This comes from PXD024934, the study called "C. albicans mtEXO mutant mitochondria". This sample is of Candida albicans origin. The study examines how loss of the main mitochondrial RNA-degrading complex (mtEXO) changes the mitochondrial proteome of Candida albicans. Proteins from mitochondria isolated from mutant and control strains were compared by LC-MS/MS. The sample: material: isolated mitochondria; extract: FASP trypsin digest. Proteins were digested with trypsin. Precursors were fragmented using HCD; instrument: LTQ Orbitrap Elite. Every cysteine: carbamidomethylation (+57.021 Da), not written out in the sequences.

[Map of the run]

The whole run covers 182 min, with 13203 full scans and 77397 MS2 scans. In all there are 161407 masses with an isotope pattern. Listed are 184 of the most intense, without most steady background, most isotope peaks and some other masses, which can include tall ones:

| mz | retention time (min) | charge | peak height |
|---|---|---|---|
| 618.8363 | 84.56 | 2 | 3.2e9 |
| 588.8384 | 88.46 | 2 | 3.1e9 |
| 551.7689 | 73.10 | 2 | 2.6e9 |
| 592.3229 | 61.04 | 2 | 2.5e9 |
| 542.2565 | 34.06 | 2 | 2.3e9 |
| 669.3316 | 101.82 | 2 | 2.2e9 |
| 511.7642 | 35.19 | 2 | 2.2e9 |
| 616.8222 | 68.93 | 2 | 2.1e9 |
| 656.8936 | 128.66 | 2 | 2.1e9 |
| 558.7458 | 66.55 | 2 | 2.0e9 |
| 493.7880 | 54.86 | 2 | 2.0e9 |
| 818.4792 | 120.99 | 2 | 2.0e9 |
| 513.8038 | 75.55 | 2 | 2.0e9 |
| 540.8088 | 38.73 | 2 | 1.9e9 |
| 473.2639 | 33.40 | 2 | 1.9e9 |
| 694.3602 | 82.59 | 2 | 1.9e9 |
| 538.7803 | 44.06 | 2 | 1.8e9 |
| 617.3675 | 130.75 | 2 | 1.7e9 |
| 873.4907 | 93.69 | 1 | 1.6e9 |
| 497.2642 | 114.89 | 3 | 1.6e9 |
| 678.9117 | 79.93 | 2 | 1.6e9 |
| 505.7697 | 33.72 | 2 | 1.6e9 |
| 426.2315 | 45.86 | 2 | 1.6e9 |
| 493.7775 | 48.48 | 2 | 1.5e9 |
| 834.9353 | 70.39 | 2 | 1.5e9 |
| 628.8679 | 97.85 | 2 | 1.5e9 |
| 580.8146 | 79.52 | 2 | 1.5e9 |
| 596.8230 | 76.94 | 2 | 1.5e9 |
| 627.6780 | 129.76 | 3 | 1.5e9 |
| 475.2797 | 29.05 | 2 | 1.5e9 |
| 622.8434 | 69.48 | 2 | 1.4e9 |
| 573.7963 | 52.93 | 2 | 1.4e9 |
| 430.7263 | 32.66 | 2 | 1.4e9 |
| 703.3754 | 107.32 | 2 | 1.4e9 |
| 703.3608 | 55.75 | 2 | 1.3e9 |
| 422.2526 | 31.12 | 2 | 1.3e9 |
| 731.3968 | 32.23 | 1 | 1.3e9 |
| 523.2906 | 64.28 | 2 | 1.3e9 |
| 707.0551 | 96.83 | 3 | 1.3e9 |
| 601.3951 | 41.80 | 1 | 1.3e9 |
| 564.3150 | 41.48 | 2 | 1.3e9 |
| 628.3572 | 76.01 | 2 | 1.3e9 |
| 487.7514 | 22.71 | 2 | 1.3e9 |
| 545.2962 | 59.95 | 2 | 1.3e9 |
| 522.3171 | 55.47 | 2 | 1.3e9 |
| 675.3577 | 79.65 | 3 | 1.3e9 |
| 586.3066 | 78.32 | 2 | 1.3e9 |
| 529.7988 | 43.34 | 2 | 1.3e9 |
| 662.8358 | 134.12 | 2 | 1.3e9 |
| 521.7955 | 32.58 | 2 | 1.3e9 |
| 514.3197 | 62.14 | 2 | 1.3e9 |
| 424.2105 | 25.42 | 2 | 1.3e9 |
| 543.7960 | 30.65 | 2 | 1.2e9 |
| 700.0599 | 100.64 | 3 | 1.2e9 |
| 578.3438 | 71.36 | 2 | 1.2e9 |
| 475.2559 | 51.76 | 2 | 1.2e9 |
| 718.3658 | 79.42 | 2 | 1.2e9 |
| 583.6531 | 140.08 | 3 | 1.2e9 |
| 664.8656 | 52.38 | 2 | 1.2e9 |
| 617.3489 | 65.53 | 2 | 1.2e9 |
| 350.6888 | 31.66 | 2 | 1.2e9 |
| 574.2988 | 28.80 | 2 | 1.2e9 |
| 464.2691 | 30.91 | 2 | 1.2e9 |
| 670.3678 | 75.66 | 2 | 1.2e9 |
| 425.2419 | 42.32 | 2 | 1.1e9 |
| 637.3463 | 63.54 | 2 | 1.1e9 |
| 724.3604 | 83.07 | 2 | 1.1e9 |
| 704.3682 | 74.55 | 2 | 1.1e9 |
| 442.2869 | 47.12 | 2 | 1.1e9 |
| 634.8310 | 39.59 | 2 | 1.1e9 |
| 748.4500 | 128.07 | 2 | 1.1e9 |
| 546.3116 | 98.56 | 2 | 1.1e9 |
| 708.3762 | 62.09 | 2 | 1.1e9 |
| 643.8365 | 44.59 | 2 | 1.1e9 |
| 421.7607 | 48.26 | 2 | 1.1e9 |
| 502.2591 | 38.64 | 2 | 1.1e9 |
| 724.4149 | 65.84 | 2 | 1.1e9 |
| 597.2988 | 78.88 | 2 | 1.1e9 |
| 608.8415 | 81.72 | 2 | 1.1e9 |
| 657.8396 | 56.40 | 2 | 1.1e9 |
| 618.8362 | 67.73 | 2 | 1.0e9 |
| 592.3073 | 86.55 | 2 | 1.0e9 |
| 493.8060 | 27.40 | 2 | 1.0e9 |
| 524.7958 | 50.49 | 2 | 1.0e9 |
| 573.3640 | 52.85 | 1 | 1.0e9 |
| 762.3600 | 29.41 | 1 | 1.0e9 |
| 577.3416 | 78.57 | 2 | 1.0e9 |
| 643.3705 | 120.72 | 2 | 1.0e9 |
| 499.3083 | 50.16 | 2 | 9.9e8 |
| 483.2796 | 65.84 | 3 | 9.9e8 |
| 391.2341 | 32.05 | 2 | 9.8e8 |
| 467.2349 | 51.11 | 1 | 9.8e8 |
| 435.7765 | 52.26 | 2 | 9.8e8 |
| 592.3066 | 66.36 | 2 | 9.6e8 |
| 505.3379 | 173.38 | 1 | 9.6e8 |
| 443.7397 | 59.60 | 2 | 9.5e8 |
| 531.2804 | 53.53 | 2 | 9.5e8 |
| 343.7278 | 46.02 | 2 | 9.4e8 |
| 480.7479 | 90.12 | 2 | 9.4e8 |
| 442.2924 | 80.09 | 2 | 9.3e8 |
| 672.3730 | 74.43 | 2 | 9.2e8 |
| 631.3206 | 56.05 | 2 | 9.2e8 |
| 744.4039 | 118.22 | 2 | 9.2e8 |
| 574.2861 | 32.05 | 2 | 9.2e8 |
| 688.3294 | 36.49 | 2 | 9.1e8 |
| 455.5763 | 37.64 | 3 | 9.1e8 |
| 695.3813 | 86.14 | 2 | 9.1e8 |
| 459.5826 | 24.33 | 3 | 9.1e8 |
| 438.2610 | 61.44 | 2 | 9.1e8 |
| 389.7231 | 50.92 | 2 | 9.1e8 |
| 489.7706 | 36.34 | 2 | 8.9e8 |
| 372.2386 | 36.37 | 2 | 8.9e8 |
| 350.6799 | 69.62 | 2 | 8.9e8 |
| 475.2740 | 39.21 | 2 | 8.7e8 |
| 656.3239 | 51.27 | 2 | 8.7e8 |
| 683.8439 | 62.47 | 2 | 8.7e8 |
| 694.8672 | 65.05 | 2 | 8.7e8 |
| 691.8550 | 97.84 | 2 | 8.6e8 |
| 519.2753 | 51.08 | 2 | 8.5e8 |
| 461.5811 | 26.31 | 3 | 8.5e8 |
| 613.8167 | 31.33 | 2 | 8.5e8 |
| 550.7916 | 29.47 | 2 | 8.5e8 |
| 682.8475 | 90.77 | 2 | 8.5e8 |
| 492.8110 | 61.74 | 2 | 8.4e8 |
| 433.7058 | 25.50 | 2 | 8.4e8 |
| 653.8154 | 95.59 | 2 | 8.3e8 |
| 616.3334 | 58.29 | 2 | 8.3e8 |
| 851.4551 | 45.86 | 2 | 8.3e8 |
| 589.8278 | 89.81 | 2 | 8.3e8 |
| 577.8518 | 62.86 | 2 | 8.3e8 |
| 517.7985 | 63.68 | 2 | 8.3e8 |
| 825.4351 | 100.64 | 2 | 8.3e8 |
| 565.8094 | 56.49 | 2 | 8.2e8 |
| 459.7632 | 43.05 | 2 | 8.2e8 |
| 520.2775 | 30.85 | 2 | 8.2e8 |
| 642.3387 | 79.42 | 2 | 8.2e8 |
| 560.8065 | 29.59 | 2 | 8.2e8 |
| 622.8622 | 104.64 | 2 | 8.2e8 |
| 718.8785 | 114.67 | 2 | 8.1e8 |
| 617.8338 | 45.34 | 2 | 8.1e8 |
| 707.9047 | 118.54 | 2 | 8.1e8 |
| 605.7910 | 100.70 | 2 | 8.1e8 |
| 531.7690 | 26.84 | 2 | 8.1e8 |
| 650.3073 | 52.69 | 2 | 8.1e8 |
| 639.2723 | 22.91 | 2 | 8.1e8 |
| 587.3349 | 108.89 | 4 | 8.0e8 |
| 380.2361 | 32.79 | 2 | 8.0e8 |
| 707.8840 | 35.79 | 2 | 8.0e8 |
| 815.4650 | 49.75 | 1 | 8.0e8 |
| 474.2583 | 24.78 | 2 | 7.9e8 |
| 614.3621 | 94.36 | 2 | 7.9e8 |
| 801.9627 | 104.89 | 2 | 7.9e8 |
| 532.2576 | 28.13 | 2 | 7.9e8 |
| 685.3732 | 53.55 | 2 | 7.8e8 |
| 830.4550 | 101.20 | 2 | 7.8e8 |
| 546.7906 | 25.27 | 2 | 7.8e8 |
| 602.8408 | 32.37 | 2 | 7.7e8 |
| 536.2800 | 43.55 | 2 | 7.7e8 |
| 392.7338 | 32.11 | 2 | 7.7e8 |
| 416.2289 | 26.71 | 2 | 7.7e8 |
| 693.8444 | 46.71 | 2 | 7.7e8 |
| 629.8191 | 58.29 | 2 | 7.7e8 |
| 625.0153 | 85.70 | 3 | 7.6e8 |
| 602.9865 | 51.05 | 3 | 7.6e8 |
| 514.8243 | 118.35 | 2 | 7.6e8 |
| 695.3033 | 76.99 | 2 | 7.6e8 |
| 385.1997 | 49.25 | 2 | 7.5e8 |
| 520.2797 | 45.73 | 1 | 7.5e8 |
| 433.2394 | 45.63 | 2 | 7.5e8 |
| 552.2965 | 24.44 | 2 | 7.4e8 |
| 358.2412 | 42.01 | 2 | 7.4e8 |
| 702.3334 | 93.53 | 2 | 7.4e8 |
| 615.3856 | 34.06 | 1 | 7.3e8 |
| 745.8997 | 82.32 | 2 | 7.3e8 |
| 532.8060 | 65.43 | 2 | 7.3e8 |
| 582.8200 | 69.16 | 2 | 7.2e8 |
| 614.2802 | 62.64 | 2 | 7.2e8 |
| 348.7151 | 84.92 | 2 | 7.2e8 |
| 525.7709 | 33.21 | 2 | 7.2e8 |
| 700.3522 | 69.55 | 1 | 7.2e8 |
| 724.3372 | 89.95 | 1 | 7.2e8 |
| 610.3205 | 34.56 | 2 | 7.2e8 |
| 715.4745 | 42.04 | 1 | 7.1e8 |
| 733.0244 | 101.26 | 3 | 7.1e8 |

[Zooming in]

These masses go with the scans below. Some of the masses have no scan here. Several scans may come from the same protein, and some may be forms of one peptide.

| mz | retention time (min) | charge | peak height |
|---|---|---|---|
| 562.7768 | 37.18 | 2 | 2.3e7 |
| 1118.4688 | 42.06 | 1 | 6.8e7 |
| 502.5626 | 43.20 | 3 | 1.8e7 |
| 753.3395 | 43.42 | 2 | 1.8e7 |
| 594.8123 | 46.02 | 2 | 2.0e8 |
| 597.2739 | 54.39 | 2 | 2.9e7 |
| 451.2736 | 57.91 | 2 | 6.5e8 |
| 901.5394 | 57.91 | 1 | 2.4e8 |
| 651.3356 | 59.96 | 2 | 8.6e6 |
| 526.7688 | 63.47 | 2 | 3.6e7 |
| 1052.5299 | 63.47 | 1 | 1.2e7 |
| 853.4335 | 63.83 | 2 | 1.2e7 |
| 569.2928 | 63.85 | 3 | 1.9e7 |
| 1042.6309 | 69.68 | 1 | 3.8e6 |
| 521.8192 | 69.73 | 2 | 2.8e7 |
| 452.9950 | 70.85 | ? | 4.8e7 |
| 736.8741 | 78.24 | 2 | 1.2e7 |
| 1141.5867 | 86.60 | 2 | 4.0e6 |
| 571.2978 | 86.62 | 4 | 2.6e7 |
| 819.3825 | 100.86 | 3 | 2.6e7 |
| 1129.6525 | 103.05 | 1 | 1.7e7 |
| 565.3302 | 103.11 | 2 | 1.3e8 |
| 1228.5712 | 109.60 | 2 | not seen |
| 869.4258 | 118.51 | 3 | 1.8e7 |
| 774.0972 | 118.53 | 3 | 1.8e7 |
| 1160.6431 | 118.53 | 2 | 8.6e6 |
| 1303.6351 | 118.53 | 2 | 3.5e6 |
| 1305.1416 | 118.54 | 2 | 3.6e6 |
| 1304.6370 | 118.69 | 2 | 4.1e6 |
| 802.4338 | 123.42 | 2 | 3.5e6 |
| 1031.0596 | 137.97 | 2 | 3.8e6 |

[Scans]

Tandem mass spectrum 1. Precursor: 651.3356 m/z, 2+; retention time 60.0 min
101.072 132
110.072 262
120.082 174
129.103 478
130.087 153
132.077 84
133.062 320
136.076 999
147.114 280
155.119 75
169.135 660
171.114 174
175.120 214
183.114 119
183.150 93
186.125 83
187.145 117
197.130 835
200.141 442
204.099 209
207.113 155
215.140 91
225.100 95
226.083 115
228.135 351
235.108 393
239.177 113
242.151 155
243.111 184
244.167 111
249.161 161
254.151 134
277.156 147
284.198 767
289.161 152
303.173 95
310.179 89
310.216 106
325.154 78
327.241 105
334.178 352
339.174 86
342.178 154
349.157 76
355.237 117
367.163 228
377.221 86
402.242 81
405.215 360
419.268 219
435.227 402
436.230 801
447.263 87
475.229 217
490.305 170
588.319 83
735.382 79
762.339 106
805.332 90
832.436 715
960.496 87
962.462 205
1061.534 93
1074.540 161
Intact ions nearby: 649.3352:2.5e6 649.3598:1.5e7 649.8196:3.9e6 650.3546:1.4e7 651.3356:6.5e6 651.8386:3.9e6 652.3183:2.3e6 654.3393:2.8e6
Ions assigned: [(175.120, "y1"), (289.161, "y2"), (475.229, "y4"), (588.319, "y5"), (735.382, "y6"), (832.436, "y7"), (960.496, "y8"), (1074.540, "y9"), (228.135, "b2"), (342.178, "b3"), (325.154, "b3-NH3"), (200.141, "a2"), (101.072, "imm Q"), (120.082, "imm F")]
Best candidate: NLNQPFIGENR (confidence 99%)

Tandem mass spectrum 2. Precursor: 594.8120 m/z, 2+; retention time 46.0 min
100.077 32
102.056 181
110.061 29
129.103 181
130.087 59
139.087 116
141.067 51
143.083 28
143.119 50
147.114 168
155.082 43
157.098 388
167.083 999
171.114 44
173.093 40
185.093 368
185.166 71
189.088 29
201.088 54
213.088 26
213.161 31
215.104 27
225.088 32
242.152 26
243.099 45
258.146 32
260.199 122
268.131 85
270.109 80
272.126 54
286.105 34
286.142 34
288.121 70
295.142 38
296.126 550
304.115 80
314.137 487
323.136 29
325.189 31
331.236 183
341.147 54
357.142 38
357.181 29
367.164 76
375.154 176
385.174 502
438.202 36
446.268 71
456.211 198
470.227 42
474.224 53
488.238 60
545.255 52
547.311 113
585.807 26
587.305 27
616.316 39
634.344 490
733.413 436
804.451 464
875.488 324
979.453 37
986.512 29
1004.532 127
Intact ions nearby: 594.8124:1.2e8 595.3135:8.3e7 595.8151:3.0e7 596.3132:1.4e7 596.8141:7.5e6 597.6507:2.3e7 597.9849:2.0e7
Ions assigned: no ion series assigned
Best candidate: unassigned

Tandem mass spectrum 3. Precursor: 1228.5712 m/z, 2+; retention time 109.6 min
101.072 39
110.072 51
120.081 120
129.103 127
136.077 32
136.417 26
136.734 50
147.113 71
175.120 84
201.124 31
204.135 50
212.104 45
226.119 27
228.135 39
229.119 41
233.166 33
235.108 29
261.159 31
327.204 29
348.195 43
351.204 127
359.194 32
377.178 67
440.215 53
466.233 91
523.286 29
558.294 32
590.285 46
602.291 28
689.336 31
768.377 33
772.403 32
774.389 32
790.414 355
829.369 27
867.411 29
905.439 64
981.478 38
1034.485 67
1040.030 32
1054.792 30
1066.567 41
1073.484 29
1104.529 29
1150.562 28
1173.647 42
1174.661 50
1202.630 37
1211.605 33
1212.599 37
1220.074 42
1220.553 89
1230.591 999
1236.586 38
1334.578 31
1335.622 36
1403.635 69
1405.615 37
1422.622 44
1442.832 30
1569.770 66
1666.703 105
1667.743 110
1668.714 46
Ions assigned: [(147.113, "y1"), (204.135, "y2"), (351.204, "y3"), (466.233, "y4"), (790.414, "y7"), (905.439, "y8"), (1034.485, "y9"), (1220.553, "y10"), (590.285, "b6"), (1236.586, "b13"), (1666.703, "b16"), (129.103, "y1-H2O"), (772.403, "y7-H2O"), (226.119, "b2-H2O"), (1104.529, "b12-H2O"), (1405.615, "b14-NH3"), (1220.074, "precursor-NH3++"), (440.215, "internal DPNL"), (120.081, "imm F")]
Best candidate: KDTSSASTSGSINWEDPNLDFGK (confidence 90%)

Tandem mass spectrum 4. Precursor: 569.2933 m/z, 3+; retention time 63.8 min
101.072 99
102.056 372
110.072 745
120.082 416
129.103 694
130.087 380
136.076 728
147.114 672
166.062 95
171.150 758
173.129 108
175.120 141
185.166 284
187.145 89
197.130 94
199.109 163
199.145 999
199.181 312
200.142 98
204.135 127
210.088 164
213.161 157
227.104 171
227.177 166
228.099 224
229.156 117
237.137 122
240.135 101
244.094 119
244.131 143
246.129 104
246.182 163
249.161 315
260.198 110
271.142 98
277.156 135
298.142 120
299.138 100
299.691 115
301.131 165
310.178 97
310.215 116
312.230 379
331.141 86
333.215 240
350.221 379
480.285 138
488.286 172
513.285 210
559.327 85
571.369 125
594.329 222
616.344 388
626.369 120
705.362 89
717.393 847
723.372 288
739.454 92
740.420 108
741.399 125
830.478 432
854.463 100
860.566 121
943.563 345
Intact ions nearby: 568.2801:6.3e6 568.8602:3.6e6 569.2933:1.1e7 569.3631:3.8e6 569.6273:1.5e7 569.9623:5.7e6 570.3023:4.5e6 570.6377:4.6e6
Ions assigned: [(147.114, "y1"), (246.182, "y2"), (333.215, "y3"), (480.285, "y4"), (594.329, "y5"), (723.372, "y6"), (213.161, "b2"), (350.221, "b3"), (513.285, "b4"), (626.369, "b5"), (740.420, "b6"), (854.463, "b7"), (129.103, "y1-H2O"), (130.087, "y1-NH3"), (229.156, "y2-NH3"), (705.362, "y6-H2O"), (185.166, "a2"), (102.056, "imm E"), (110.072, "imm H"), (120.082, "imm F"), (136.076, "imm Y")]
Best candidate: LVHYLNNEENFSVK (confidence 99%)

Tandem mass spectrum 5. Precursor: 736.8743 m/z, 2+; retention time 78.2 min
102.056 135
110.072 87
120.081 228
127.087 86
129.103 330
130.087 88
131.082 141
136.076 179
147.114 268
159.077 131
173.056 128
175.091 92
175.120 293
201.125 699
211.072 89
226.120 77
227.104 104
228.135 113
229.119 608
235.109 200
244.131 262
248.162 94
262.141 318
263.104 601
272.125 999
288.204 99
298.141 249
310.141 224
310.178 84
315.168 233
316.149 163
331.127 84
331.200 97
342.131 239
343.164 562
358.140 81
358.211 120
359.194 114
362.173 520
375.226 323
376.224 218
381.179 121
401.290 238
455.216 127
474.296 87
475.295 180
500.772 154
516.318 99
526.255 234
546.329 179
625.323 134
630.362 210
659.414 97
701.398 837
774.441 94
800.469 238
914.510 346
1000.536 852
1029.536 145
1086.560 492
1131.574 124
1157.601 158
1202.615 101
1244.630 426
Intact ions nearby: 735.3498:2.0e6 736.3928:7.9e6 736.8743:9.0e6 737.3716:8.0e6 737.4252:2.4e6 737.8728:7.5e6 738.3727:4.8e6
Ions assigned: [(175.120, "y1"), (288.204, "y2"), (401.290, "y3"), (516.318, "y4"), (630.362, "y5"), (701.398, "y6"), (800.469, "y7"), (914.510, "y8"), (1029.536, "y9"), (1086.560, "y10"), (1157.601, "y11"), (1244.630, "y12"), (229.119, "b2"), (316.149, "b3"), (298.141, "b3-H2O"), (201.125, "a2"), (331.127, "internal SAGD"), (358.140, "internal AGDN"), (102.056, "imm E")]
Best candidate: VESAGDNVANDLLR (confidence 99%)
Likely co-fragmented peptide: DGVAMPEDIAVQTK/2 at m/z 737.37, with y1 147.114, b2 173.056, y2 248.162, b3 272.125, b4 343.164, y3 376.224, y5 546.329, y6 659.414, y7 774.441, y9 1000.536, y10 1131.574, y11 1202.615

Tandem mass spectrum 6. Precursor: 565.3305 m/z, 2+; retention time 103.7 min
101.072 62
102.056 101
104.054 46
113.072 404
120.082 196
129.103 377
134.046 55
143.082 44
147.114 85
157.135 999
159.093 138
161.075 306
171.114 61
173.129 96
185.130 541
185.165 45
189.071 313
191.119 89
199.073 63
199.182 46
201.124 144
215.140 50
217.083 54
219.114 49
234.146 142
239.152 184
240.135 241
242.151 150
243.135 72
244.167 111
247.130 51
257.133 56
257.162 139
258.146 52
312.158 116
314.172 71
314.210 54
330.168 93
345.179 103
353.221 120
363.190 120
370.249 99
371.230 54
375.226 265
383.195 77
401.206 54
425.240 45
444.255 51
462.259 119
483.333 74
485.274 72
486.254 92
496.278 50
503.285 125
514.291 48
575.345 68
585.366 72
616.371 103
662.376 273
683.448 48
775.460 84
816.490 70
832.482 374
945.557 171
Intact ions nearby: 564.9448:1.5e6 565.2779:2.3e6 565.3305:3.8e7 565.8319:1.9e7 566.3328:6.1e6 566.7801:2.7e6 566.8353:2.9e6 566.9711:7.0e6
Ions assigned: [(134.046, "y1"), (247.130, "y2"), (375.226, "y3"), (503.285, "y4"), (616.371, "y5"), (816.490, "y7"), (185.130, "b2"), (314.172, "b3"), (401.206, "b4"), (514.291, "b5"), (485.274, "y4-H2O"), (486.254, "y4-NH3"), (383.195, "b4-H2O"), (496.278, "b5-H2O"), (157.135, "a2"), (312.158, "internal LES-H2O"), (314.210, "internal SLI"), (330.168, "internal LES"), (370.249, "internal IQK"), (483.333, "internal LIQK"), (101.072, "imm Q"), (102.056, "imm E")]
Best candidate: ALESLIQKLD (confidence 99%)

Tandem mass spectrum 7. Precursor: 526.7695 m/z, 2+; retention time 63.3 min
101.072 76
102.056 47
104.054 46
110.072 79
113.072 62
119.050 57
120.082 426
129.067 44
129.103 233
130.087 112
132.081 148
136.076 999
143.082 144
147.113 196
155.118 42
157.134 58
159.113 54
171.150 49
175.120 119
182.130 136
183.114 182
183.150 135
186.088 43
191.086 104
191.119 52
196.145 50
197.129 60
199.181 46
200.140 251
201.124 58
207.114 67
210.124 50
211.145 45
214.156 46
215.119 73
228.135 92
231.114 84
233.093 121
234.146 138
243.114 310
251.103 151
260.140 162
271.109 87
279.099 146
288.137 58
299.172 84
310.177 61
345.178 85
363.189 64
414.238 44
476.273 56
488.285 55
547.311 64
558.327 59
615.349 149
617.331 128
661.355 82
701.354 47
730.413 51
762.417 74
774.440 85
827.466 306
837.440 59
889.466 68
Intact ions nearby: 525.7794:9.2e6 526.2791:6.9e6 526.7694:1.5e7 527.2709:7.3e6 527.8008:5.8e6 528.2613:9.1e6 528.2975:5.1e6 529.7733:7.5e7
Ions assigned: [(147.113, "y1"), (234.146, "y2"), (363.189, "y3"), (476.273, "y4"), (547.311, "y5"), (661.355, "y6"), (774.440, "y7"), (889.466, "y8"), (279.099, "b2"), (129.103, "y1-H2O"), (130.087, "y1-NH3"), (345.178, "y3-H2O"), (251.103, "a2"), (299.172, "internal LNA"), (102.056, "imm E"), (136.076, "imm Y")]
Best candidate: YDLNALESK (confidence 99%)

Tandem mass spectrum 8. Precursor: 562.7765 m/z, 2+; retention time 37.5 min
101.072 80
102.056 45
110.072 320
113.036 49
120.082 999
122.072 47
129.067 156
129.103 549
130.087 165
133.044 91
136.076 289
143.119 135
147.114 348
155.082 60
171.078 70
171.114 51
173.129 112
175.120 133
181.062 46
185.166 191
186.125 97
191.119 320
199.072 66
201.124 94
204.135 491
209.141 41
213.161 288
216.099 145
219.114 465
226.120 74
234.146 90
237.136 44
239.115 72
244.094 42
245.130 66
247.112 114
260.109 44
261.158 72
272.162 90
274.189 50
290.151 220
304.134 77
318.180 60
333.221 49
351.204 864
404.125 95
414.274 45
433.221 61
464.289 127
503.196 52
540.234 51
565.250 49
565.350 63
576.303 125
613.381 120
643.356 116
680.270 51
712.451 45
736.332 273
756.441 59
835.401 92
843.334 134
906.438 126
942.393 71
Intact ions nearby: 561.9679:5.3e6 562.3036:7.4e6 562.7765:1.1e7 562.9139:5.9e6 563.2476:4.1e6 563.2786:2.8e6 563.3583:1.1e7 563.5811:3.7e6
Ions assigned: [(147.114, "y1"), (234.146, "y2"), (576.303, "y6"), (736.332, "y7"), (835.401, "y8"), (906.438, "y9"), (219.114, "b2"), (290.151, "b3"), (129.103, "y1-H2O"), (130.087, "y1-NH3"), (191.119, "a2"), (244.094, "internal GGE"), (404.125, "internal CGGE"), (102.056, "imm E"), (120.082, "imm F"), (133.044, "imm C(cam)")]
Best candidate: FAAVCGGEVSK (confidence 99%)

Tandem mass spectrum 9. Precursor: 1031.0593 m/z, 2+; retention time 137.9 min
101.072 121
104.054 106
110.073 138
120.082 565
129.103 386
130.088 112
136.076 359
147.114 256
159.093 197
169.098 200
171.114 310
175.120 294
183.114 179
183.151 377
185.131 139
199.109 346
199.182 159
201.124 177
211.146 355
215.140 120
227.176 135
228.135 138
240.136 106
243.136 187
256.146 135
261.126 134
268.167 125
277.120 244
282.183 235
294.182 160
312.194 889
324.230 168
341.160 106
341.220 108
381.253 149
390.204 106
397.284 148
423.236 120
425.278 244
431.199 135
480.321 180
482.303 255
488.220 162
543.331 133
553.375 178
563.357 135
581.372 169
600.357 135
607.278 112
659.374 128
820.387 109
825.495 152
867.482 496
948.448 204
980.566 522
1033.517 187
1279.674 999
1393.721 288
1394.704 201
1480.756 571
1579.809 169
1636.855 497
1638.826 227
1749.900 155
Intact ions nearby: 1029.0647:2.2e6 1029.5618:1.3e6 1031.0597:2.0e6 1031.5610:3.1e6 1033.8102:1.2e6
Ions assigned: [(175.120, "y1"), (423.236, "y3"), (867.482, "y7"), (980.566, "y8"), (1279.674, "y11"), (1393.721, "y12"), (1480.756, "y13"), (1579.809, "y14"), (1636.855, "y15"), (199.109, "b2"), (312.194, "b3"), (425.278, "b4"), (482.303, "b5"), (581.372, "b6"), (294.182, "b3-H2O"), (563.357, "b6-H2O"), (171.114, "a2"), (397.284, "a4"), (553.375, "a6"), (169.098, "internal PA"), (183.151, "internal PI-CO"), (199.182, "internal II-CO"), (211.146, "internal PI"), (215.140, "internal IT"), (227.176, "internal II"), (282.183, "internal LPA"), (324.230, "internal PII"), (381.253, "internal PIIG"), (480.321, "internal PIIGV"), (120.082, "imm F"), (136.076, "imm Y")]
Best candidate: TPIIGVSNPSDLPAYITFR (confidence 99%)

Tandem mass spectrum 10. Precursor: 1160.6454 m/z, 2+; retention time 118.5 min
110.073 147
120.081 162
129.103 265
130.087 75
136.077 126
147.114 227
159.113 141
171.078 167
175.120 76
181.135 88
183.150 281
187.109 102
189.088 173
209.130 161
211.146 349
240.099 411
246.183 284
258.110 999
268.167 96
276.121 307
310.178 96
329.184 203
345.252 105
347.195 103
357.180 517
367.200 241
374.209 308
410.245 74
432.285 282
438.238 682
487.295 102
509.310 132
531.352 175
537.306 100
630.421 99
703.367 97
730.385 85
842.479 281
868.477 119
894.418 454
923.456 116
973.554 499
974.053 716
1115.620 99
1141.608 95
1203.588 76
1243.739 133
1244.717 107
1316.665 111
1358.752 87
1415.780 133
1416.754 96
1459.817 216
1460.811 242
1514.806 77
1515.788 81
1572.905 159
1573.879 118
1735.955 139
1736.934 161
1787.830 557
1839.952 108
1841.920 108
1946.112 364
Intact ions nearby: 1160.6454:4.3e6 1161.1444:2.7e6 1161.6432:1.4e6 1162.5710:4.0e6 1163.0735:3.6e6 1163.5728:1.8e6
Ions assigned: [(147.114, "y1"), (246.183, "y2"), (345.252, "y3"), (432.285, "y4"), (531.352, "y5"), (630.421, "y6"), (1115.620, "y10"), (1243.739, "y11"), (1358.752, "y12"), (1459.817, "y13"), (1572.905, "y14"), (1735.955, "y15"), (868.477, "y15++"), (1946.112, "y17"), (973.554, "y17++"), (189.088, "b2"), (276.121, "b3"), (129.103, "y1-H2O"), (130.087, "y1-NH3"), (171.078, "b2-H2O"), (258.110, "b3-H2O"), (357.180, "b4-H2O"), (730.385, "b7-H2O"), (1316.665, "b12-H2O"), (159.113, "internal SV-CO"), (183.150, "internal PI-CO"), (187.109, "internal SV"), (211.146, "internal PI"), (374.209, "internal PIY"), (487.295, "internal PIYL"), (703.367, "internal PIYLTD"), (136.077, "imm Y"), (974.053, "y17++ isotope"), (1460.811, "y13 isotope")]
Best candidate: STSVPIYLTDKENEIVVSVVK (confidence 99%)

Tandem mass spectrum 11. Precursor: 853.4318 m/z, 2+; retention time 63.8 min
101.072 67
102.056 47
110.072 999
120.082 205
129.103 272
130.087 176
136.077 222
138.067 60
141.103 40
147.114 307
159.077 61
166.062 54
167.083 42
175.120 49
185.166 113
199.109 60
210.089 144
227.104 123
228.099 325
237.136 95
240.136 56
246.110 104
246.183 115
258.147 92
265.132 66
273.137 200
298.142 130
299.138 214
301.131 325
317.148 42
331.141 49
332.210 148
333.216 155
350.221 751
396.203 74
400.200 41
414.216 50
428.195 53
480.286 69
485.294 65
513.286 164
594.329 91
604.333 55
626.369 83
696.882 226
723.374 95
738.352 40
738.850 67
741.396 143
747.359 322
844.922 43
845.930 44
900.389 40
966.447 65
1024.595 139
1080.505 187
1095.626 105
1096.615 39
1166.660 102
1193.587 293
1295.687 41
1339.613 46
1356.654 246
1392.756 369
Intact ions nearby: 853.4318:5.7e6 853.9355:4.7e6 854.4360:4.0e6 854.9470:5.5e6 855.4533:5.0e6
Same neutral mass as scan 4, in a different charge state and at about the same time. The peaks in common include scan 4's b4, b5, y1, y2, y3, y4, y5 and y6.
Ions assigned: [(147.114, "y1"), (246.183, "y2"), (333.216, "y3"), (480.286, "y4"), (594.329, "y5"), (723.374, "y6"), (1080.505, "y9"), (1193.587, "y10"), (1356.654, "y11"), (747.359, "y12++"), (350.221, "b3"), (513.286, "b4"), (626.369, "b5"), (129.103, "y1-H2O"), (130.087, "y1-NH3"), (738.352, "y12-H2O++"), (738.850, "y12-NH3++"), (332.210, "b3-H2O"), (185.166, "a2"), (485.294, "a4"), (844.922, "precursor-NH3++"), (237.136, "internal VH"), (273.137, "internal HY-CO"), (301.131, "internal HY"), (400.200, "internal VHY"), (414.216, "internal HYL"), (102.056, "imm E"), (110.072, "imm H"), (120.082, "imm F"), (136.077, "imm Y")]
Best candidate: LVHYLNNEENFSVK (confidence 99%)

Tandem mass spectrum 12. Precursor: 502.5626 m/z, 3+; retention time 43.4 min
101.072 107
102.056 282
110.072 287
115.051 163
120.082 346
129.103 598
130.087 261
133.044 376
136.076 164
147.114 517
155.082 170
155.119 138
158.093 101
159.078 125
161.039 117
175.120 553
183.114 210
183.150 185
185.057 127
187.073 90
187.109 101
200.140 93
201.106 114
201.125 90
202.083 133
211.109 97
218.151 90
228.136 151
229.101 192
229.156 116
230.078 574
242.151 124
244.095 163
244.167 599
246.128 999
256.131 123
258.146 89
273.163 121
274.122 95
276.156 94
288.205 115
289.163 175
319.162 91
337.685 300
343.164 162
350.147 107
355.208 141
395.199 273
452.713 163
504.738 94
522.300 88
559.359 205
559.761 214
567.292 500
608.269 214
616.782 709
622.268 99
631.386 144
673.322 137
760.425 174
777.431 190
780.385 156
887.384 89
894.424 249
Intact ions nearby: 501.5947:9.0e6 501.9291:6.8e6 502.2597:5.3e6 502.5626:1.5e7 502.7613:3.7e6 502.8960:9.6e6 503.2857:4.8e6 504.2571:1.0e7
Ions assigned: [(175.120, "y1"), (273.163, "y4++"), (337.685, "y5++"), (395.199, "y6++"), (452.713, "y7++"), (559.761, "y9++"), (616.782, "y10++"), (673.322, "y11++"), (274.122, "b2"), (158.093, "y1-NH3"), (887.384, "y7-NH3"), (608.269, "y10-NH3++"), (133.044, "a1"), (246.128, "a2"), (343.164, "internal LND"), (102.056, "imm E")]
Best candidate: CLNDVDDEVRDR (confidence 99%)

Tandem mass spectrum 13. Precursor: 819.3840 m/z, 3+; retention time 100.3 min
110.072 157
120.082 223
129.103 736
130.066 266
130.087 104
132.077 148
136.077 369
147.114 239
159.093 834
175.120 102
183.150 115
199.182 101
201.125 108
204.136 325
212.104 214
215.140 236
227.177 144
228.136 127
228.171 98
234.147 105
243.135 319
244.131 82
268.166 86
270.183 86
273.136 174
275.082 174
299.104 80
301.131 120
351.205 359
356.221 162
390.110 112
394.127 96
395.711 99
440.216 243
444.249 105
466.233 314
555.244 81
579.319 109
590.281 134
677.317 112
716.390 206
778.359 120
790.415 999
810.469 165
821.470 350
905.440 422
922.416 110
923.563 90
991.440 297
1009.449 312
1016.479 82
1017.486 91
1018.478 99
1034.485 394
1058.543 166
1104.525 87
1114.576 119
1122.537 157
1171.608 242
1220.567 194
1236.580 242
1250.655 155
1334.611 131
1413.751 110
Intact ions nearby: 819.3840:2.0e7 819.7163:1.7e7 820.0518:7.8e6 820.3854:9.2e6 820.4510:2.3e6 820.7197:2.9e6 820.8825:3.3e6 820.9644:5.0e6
Same neutral mass as scan 3, in a different charge state, but 9 min earlier. The peaks in common include that scan's y1, y2, y3, y4, y7, y8, y9 and y10.
Ions assigned: [(147.114, "y1"), (204.136, "y2"), (351.205, "y3"), (466.233, "y4"), (579.319, "y5"), (790.415, "y7"), (395.711, "y7++"), (905.440, "y8"), (1034.485, "y9"), (1220.567, "y10"), (1334.611, "y11"), (244.131, "b2"), (590.281, "b6"), (677.317, "b7"), (778.359, "b8"), (922.416, "b10"), (1009.449, "b11"), (1122.537, "b12"), (1236.580, "b13"), (129.103, "y1-H2O"), (130.087, "y1-NH3"), (1016.479, "y9-H2O"), (991.440, "b11-H2O"), (1104.525, "b12-H2O"), (201.125, "internal SI"), (212.104, "internal PN"), (228.136, "internal IN"), (273.136, "internal NW-CO"), (301.131, "internal NW"), (440.216, "internal DPNL"), (120.082, "imm F"), (159.093, "imm W"), (1017.486, "y9-H2O isotope")]
Best candidate: KDTSSASTSGSINWEDPNLDFGK (confidence 99%)

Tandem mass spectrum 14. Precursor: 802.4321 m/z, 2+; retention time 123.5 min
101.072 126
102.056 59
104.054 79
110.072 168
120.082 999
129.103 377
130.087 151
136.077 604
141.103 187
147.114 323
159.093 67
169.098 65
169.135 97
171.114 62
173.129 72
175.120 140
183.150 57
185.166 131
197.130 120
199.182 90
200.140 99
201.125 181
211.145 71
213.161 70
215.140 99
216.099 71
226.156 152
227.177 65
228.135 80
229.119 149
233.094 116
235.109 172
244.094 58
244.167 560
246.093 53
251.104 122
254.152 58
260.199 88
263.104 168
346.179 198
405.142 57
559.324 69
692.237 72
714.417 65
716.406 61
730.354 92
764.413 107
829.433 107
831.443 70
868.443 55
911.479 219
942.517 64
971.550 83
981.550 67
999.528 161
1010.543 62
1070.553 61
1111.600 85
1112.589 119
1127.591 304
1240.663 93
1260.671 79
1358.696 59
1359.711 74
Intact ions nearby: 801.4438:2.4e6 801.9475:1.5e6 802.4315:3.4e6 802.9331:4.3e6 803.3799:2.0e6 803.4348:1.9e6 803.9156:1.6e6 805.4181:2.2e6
Ions assigned: [(175.120, "y1"), (730.354, "y6"), (829.433, "y7"), (942.517, "y8"), (999.528, "y9"), (1070.553, "y10"), (1127.591, "y11"), (1240.663, "y12"), (251.104, "b2"), (233.094, "b2-H2O"), (346.179, "b3-H2O"), (136.077, "imm Y")]
Best candidate: YSLLGAGIVYGAYTR (confidence 99%)

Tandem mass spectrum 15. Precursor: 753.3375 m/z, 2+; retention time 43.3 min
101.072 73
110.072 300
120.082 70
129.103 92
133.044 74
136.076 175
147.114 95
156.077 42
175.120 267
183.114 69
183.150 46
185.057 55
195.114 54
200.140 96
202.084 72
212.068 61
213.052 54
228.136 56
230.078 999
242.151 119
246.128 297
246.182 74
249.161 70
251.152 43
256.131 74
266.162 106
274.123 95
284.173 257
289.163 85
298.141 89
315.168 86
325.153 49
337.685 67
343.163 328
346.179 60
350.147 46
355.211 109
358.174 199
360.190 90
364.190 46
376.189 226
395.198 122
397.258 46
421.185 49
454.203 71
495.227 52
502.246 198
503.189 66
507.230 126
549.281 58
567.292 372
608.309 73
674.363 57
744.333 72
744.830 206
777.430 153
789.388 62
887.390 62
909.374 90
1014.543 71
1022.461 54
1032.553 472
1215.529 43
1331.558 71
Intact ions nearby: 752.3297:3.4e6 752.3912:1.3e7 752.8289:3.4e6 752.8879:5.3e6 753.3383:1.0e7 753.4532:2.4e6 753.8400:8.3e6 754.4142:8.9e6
Same neutral mass as scan 12, in a different charge state and at about the same time. Shared peaks include that scan's b2, y1 and y6++.
Ions assigned: [(175.120, "y1"), (674.363, "y5"), (789.388, "y6"), (395.198, "y6++"), (502.246, "y8++"), (274.123, "b2"), (503.189, "b4"), (1331.558, "b11"), (887.390, "y7-NH3"), (1215.529, "y10-NH3"), (133.044, "a1"), (246.128, "a2"), (744.333, "precursor-H2O++"), (744.830, "precursor-NH3++")]
Best candidate: CLNDVDDEVRDR (confidence 90%)
Likely co-fragmented peptide: DNLQPGTPIPDHAK/2 at m/z 751.89, with y1 147.114, b2 230.078, b3 343.163, y3 355.211, y5 567.292, y7 777.430, y10 1032.553

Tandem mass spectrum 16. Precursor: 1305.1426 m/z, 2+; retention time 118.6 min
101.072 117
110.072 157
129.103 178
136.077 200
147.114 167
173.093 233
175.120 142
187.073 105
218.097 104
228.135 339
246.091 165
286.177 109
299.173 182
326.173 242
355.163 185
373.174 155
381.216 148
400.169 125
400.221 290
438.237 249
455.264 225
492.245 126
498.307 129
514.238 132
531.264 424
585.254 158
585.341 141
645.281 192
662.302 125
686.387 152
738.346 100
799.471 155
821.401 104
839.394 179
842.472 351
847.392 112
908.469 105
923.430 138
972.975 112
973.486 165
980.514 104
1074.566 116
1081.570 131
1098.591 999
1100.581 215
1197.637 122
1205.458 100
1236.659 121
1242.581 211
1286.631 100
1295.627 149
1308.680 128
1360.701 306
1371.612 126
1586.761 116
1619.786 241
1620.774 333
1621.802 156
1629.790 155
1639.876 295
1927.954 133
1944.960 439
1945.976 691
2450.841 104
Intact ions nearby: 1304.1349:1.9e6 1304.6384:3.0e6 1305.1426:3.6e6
Ions assigned: [(147.114, "y1"), (498.307, "y4"), (585.341, "y5"), (686.387, "y6"), (799.471, "y7"), (1098.591, "y10"), (1197.637, "y11"), (1360.701, "y12"), (1619.786, "y15"), (1944.960, "y18"), (972.975, "y18++"), (173.093, "b2"), (286.177, "b3"), (400.221, "b4"), (531.264, "b5"), (662.302, "b6"), (129.103, "y1-H2O"), (1081.570, "y10-NH3"), (1927.954, "y18-NH3"), (514.238, "b5-NH3"), (645.281, "b6-NH3"), (218.097, "internal NM-CO"), (228.135, "internal LN"), (246.091, "internal NM"), (299.173, "internal ALN"), (326.173, "internal PLD"), (373.174, "internal LDGS"), (585.254, "internal PLDGSD"), (110.072, "imm H"), (136.077, "imm Y"), (1945.976, "y18 isotope")]
Best candidate: TALNMMPLDGSDYVPSDITSHTLK via the M+3 peak (confidence 99%)

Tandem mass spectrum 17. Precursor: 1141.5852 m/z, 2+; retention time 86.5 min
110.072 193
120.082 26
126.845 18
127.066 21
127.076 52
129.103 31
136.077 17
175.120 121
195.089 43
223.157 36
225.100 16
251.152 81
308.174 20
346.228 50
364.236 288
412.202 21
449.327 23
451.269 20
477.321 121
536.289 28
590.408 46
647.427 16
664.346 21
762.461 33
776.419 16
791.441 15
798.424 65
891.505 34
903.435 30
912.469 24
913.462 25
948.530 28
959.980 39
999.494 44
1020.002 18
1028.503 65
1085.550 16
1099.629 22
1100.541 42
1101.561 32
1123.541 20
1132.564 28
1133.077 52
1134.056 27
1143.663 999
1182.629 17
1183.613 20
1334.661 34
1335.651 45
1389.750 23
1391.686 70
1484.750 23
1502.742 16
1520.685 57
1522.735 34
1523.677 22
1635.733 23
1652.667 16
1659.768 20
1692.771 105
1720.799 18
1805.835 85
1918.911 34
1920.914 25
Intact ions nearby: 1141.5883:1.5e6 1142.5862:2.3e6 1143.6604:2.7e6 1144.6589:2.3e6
Ions assigned: [(175.120, "y1"), (451.269, "y3"), (798.424, "y6"), (912.469, "y7"), (999.494, "y8"), (1100.541, "y9"), (1334.661, "y11"), (1391.686, "y12"), (1635.733, "y14"), (1692.771, "y15"), (1805.835, "y16"), (903.435, "y16++"), (1918.911, "y17"), (959.980, "y17++"), (1028.503, "y18++"), (364.236, "b3"), (477.321, "b4"), (590.408, "b5"), (647.427, "b6"), (762.461, "b7"), (891.505, "b8"), (948.530, "b9"), (1182.629, "b11"), (1484.750, "b14"), (1020.002, "y18-NH3++"), (346.228, "b3-H2O"), (449.327, "a4"), (1132.564, "precursor-H2O++"), (1133.077, "precursor-NH3++"), (223.157, "internal LH-CO"), (251.152, "internal LH"), (110.072, "imm H"), (136.077, "imm Y")]
Best candidate: ILHLLGDEGPHTSNPSYYIR (confidence 99%)

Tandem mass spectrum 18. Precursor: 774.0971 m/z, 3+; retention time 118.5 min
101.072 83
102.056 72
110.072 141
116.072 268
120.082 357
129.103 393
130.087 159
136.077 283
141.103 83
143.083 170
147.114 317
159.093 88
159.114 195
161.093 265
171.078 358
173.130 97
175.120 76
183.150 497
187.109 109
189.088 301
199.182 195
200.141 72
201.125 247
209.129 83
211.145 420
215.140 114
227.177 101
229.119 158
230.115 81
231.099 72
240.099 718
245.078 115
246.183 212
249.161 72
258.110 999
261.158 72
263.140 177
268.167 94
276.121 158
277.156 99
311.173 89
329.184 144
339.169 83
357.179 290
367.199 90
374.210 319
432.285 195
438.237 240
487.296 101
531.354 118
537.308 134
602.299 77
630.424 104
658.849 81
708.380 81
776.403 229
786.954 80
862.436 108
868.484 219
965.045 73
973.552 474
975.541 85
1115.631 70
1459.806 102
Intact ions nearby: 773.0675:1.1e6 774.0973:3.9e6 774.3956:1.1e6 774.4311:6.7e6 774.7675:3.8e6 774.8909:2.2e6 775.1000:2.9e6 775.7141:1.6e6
The same neutral mass as scan 10, at another charge and at about the same time. The peaks in common include that scan's y2, y4, y5, y6, y10, y13, y15++ and y17++.
Ions assigned: [(147.114, "y1"), (246.183, "y2"), (173.130, "y3++"), (432.285, "y4"), (531.354, "y5"), (630.424, "y6"), (1115.631, "y10"), (1459.806, "y13"), (786.954, "y14++"), (868.484, "y15++"), (973.552, "y17++"), (189.088, "b2"), (276.121, "b3"), (129.103, "y1-H2O"), (130.087, "y1-NH3"), (965.045, "y17-NH3++"), (171.078, "b2-H2O"), (258.110, "b3-H2O"), (357.179, "b4-H2O"), (658.849, "b12-H2O++"), (161.093, "a2"), (159.114, "internal SV-CO"), (183.150, "internal PI-CO"), (187.109, "internal SV"), (211.145, "internal PI"), (215.140, "internal LT"), (249.161, "internal IY-CO"), (277.156, "internal IY"), (374.210, "internal PIY"), (487.296, "internal PIYL"), (102.056, "imm E"), (136.077, "imm Y")]
Best candidate: STSVPIYLTDKENEIVVSVVK (confidence 99%)

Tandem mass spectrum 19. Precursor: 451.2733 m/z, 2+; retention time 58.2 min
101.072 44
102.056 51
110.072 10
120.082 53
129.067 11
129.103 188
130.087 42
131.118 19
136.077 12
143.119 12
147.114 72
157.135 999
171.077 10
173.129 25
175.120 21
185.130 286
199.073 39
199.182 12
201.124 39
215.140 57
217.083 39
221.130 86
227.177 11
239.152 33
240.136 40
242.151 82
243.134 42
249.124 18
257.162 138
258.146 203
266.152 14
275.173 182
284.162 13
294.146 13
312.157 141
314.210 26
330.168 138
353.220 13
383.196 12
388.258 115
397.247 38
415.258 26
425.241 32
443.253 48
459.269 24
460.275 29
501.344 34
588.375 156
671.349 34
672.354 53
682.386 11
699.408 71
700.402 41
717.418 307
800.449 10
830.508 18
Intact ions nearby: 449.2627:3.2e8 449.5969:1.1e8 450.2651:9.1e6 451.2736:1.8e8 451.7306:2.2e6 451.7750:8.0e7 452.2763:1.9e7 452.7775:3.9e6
Compared with scan 6, the neutral mass is about 228.11 Da lighter. Recurring here: scan 6's b2. Moved by the same mass: scan 6's y3 to 147.114 (y1 here), y4 to 275.173 (y2 here), y5 to 388.258 (y3 here), y7 to 588.375 (y5 here).
Ions assigned: [(147.114, "y1"), (275.173, "y2"), (388.258, "y3"), (501.344, "y4"), (588.375, "y5"), (717.418, "y6"), (830.508, "y7"), (185.130, "b2"), (129.103, "y1-H2O"), (130.087, "y1-NH3"), (257.162, "y2-H2O"), (258.146, "y2-NH3"), (699.408, "y6-H2O"), (383.196, "b4-H2O"), (157.135, "a2"), (173.129, "internal SL-CO"), (199.073, "internal ES-H2O"), (199.182, "internal LI-CO"), (201.124, "internal SL"), (215.140, "internal LE-CO"), (217.083, "internal ES"), (227.177, "internal LI"), (242.151, "internal IQ"), (243.134, "internal LE"), (312.157, "internal LES-H2O"), (314.210, "internal SLI"), (330.168, "internal LES"), (443.253, "internal LESL"), (101.072, "imm Q"), (102.056, "imm E")]
Best candidate: ALESLIQK (confidence 99%)

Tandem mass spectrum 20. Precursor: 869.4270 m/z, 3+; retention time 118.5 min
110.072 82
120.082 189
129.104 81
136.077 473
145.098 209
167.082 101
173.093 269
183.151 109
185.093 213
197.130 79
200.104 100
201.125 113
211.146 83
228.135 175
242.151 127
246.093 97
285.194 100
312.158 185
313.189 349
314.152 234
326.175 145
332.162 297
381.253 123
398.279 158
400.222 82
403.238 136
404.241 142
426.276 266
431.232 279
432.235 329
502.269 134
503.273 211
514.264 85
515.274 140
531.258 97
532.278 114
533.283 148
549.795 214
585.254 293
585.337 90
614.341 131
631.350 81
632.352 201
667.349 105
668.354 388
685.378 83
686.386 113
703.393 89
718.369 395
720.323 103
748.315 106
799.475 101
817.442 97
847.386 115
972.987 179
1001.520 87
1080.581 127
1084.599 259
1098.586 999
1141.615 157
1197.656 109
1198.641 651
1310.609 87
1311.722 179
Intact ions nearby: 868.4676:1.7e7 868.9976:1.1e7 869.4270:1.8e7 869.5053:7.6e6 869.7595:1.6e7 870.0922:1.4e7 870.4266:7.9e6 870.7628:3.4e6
Ions assigned: [(585.337, "y5"), (686.386, "y6"), (799.475, "y7"), (1098.586, "y10"), (549.795, "y10++"), (1197.656, "y11"), (972.987, "y18++"), (173.093, "b2"), (400.222, "b4"), (531.258, "b5"), (129.104, "y1-H2O"), (1080.581, "y10-H2O"), (145.098, "a2"), (326.175, "internal PLD"), (585.254, "internal PLDGSD"), (110.072, "imm H"), (136.077, "imm Y")]
Best candidate: TALNMMPLDGSDYVPSDITSHTLK (confidence 90%)

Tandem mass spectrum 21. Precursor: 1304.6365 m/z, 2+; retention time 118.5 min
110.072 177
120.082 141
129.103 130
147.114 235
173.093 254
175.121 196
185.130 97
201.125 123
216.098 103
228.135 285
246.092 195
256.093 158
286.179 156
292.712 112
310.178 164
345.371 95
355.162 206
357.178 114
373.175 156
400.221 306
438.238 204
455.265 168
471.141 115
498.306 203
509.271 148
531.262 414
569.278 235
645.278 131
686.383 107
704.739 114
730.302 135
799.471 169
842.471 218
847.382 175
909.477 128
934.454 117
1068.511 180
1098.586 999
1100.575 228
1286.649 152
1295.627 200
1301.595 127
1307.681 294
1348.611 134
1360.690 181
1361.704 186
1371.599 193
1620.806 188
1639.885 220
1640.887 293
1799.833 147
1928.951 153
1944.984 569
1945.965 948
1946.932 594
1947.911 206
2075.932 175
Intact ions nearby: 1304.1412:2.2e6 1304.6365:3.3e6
Ions assigned: [(147.114, "y1"), (498.306, "y4"), (686.383, "y6"), (799.471, "y7"), (1098.586, "y10"), (1944.984, "y18"), (173.093, "b2"), (286.179, "b3"), (400.221, "b4"), (531.262, "b5"), (129.103, "y1-H2O"), (645.278, "b6-NH3"), (373.175, "internal LDGS"), (110.072, "imm H")]
Best candidate: TALNMMPLDGSDYVPSDITSHTLK via the M+2 peak (confidence 90%)

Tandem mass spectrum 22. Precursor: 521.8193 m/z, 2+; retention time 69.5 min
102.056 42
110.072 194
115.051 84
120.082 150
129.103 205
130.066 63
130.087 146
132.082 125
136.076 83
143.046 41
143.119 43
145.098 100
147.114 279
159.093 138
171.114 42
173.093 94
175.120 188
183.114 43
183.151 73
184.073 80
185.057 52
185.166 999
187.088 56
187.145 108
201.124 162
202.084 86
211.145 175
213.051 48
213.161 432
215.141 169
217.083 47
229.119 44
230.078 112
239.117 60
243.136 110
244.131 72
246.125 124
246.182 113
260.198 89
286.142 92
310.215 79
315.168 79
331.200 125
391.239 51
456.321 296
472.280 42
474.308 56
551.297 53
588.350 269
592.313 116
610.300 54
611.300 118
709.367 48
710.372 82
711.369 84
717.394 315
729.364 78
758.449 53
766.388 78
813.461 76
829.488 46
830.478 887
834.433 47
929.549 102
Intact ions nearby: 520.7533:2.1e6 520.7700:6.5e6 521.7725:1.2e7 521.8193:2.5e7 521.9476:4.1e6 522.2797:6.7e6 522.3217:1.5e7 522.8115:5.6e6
Ions assigned: [(175.120, "y1"), (474.308, "y4"), (588.350, "y5"), (717.394, "y6"), (830.478, "y7"), (929.549, "y8"), (213.161, "b2"), (185.166, "a2"), (315.168, "internal NSI"), (102.056, "imm E")]
Best candidate: LVLENSIVR (confidence 99%)

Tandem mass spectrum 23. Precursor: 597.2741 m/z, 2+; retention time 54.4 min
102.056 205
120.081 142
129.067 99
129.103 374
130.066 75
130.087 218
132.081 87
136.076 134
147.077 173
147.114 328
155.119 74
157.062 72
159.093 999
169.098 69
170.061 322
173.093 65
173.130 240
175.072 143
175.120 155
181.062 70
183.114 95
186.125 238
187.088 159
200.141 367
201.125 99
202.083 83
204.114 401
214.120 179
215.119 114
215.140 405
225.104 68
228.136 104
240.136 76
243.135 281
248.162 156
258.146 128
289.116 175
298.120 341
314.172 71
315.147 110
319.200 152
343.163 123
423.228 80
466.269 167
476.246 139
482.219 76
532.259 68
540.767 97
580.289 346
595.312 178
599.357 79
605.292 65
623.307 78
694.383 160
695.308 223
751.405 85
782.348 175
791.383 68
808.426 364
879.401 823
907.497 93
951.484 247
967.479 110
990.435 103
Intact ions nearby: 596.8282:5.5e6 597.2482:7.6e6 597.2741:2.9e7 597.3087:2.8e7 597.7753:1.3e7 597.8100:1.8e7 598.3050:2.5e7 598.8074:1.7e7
Ions assigned: [(175.120, "y1"), (580.289, "y5"), (782.348, "y7"), (879.401, "y8"), (315.147, "b2"), (990.435, "y9-NH3"), (298.120, "b2-NH3"), (120.081, "imm F"), (159.093, "imm W")]
Best candidate: WQPSN[+0.9840]GNSFR (confidence 98%)

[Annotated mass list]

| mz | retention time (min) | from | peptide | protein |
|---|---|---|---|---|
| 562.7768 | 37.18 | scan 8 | FAAVCGGEVSK | SEC21 |
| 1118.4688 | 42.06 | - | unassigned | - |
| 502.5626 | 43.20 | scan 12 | CLNDVDDEVRDR | SEC21 |
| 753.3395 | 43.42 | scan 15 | CLNDVDDEVRDR | SEC21 |
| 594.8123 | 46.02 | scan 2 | unassigned | - |
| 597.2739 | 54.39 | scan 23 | WQPSN[+0.9840]GNSFR | Uncharacterized protein (A0A1D8PLZ2) |
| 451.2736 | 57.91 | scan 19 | ALESLIQK | ATP synthase F(0) complex subunit e, mitochondrial (A0A1D8PL02) |
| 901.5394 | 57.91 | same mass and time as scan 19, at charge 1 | ALESLIQK | ATP synthase F(0) complex subunit e, mitochondrial (A0A1D8PL02) |
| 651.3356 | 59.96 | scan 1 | NLNQPFIGENR | Phosphoprotein phosphatase (A0A1D8PGZ0) |
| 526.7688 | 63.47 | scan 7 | YDLNALESK | SEC21 |
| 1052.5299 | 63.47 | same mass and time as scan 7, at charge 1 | YDLNALESK | SEC21 |
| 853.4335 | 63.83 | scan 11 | LVHYLNNEENFSVK | SEC21 |
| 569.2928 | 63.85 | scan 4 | LVHYLNNEENFSVK | SEC21 |
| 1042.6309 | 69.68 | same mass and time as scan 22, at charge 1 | LVLENSIVR | SEC21 |
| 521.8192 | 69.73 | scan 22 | LVLENSIVR | SEC21 |
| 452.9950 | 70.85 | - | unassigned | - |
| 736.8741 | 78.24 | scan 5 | VESAGDNVANDLLR | SEC21 |
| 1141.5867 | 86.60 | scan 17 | ILHLLGDEGPHTSNPSYYIR | SEC21 |
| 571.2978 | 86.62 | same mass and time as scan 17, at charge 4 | ILHLLGDEGPHTSNPSYYIR | SEC21 |
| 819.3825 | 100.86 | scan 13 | KDTSSASTSGSINWEDPNLDFGK | ATP synthase F(0) complex subunit e, mitochondrial (A0A1D8PL02) |
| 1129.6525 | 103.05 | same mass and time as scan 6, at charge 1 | ALESLIQKLD | ATP synthase F(0) complex subunit e, mitochondrial (A0A1D8PL02) |
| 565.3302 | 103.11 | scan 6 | ALESLIQKLD | ATP synthase F(0) complex subunit e, mitochondrial (A0A1D8PL02) |
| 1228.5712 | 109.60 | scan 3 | KDTSSASTSGSINWEDPNLDFGK | ATP synthase F(0) complex subunit e, mitochondrial (A0A1D8PL02) |
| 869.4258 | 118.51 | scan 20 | TALNMMPLDGSDYVPSDITSHTLK | SEC21 |
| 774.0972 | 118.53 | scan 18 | STSVPIYLTDKENEIVVSVVK | SEC21 |
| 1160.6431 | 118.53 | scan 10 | STSVPIYLTDKENEIVVSVVK | SEC21 |
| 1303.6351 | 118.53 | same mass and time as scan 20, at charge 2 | TALNMMPLDGSDYVPSDITSHTLK | SEC21 |
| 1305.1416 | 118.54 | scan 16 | TALNMMPLDGSDYVPSDITSHTLK via the M+3 peak | SEC21 |
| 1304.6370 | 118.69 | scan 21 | TALNMMPLDGSDYVPSDITSHTLK via the M+2 peak | SEC21 |
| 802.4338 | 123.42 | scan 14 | YSLLGAGIVYGAYTR | ATP synthase F(0) complex subunit e, mitochondrial (A0A1D8PL02) |
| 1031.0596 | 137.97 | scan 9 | TPIIGVSNPSDLPAYITFR | Phosphoprotein phosphatase (A0A1D8PGZ0) |

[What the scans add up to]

- Scans 1 and 9: 2 peptides of Phosphoprotein phosphatase (CAALFM_C203780CA, A0A1D8PGZ0). These scans cover residues 356-374 and 605-615 of its 728 residues.
- Scans 3, 6, 13, 14 and 19: 4 peptides of ATP synthase F(0) complex subunit e, mitochondrial (CAALFM_C400330CA, A0A1D8PL02). These scans cover residues 9-23 and 61-93 of its 93 residues.
- Scans 4, 5, 7, 8, 10, 11, 12, 15, 16, 17, 18, 20, 21 and 22: 9 peptides of Coatomer subunit gamma (SEC21, A0A1D8PDE3). These scans cover residues 490-509, 515-523, 533-543, 552-563, 585-607, 655-668, 691-711 and 867-890 of its 936 residues.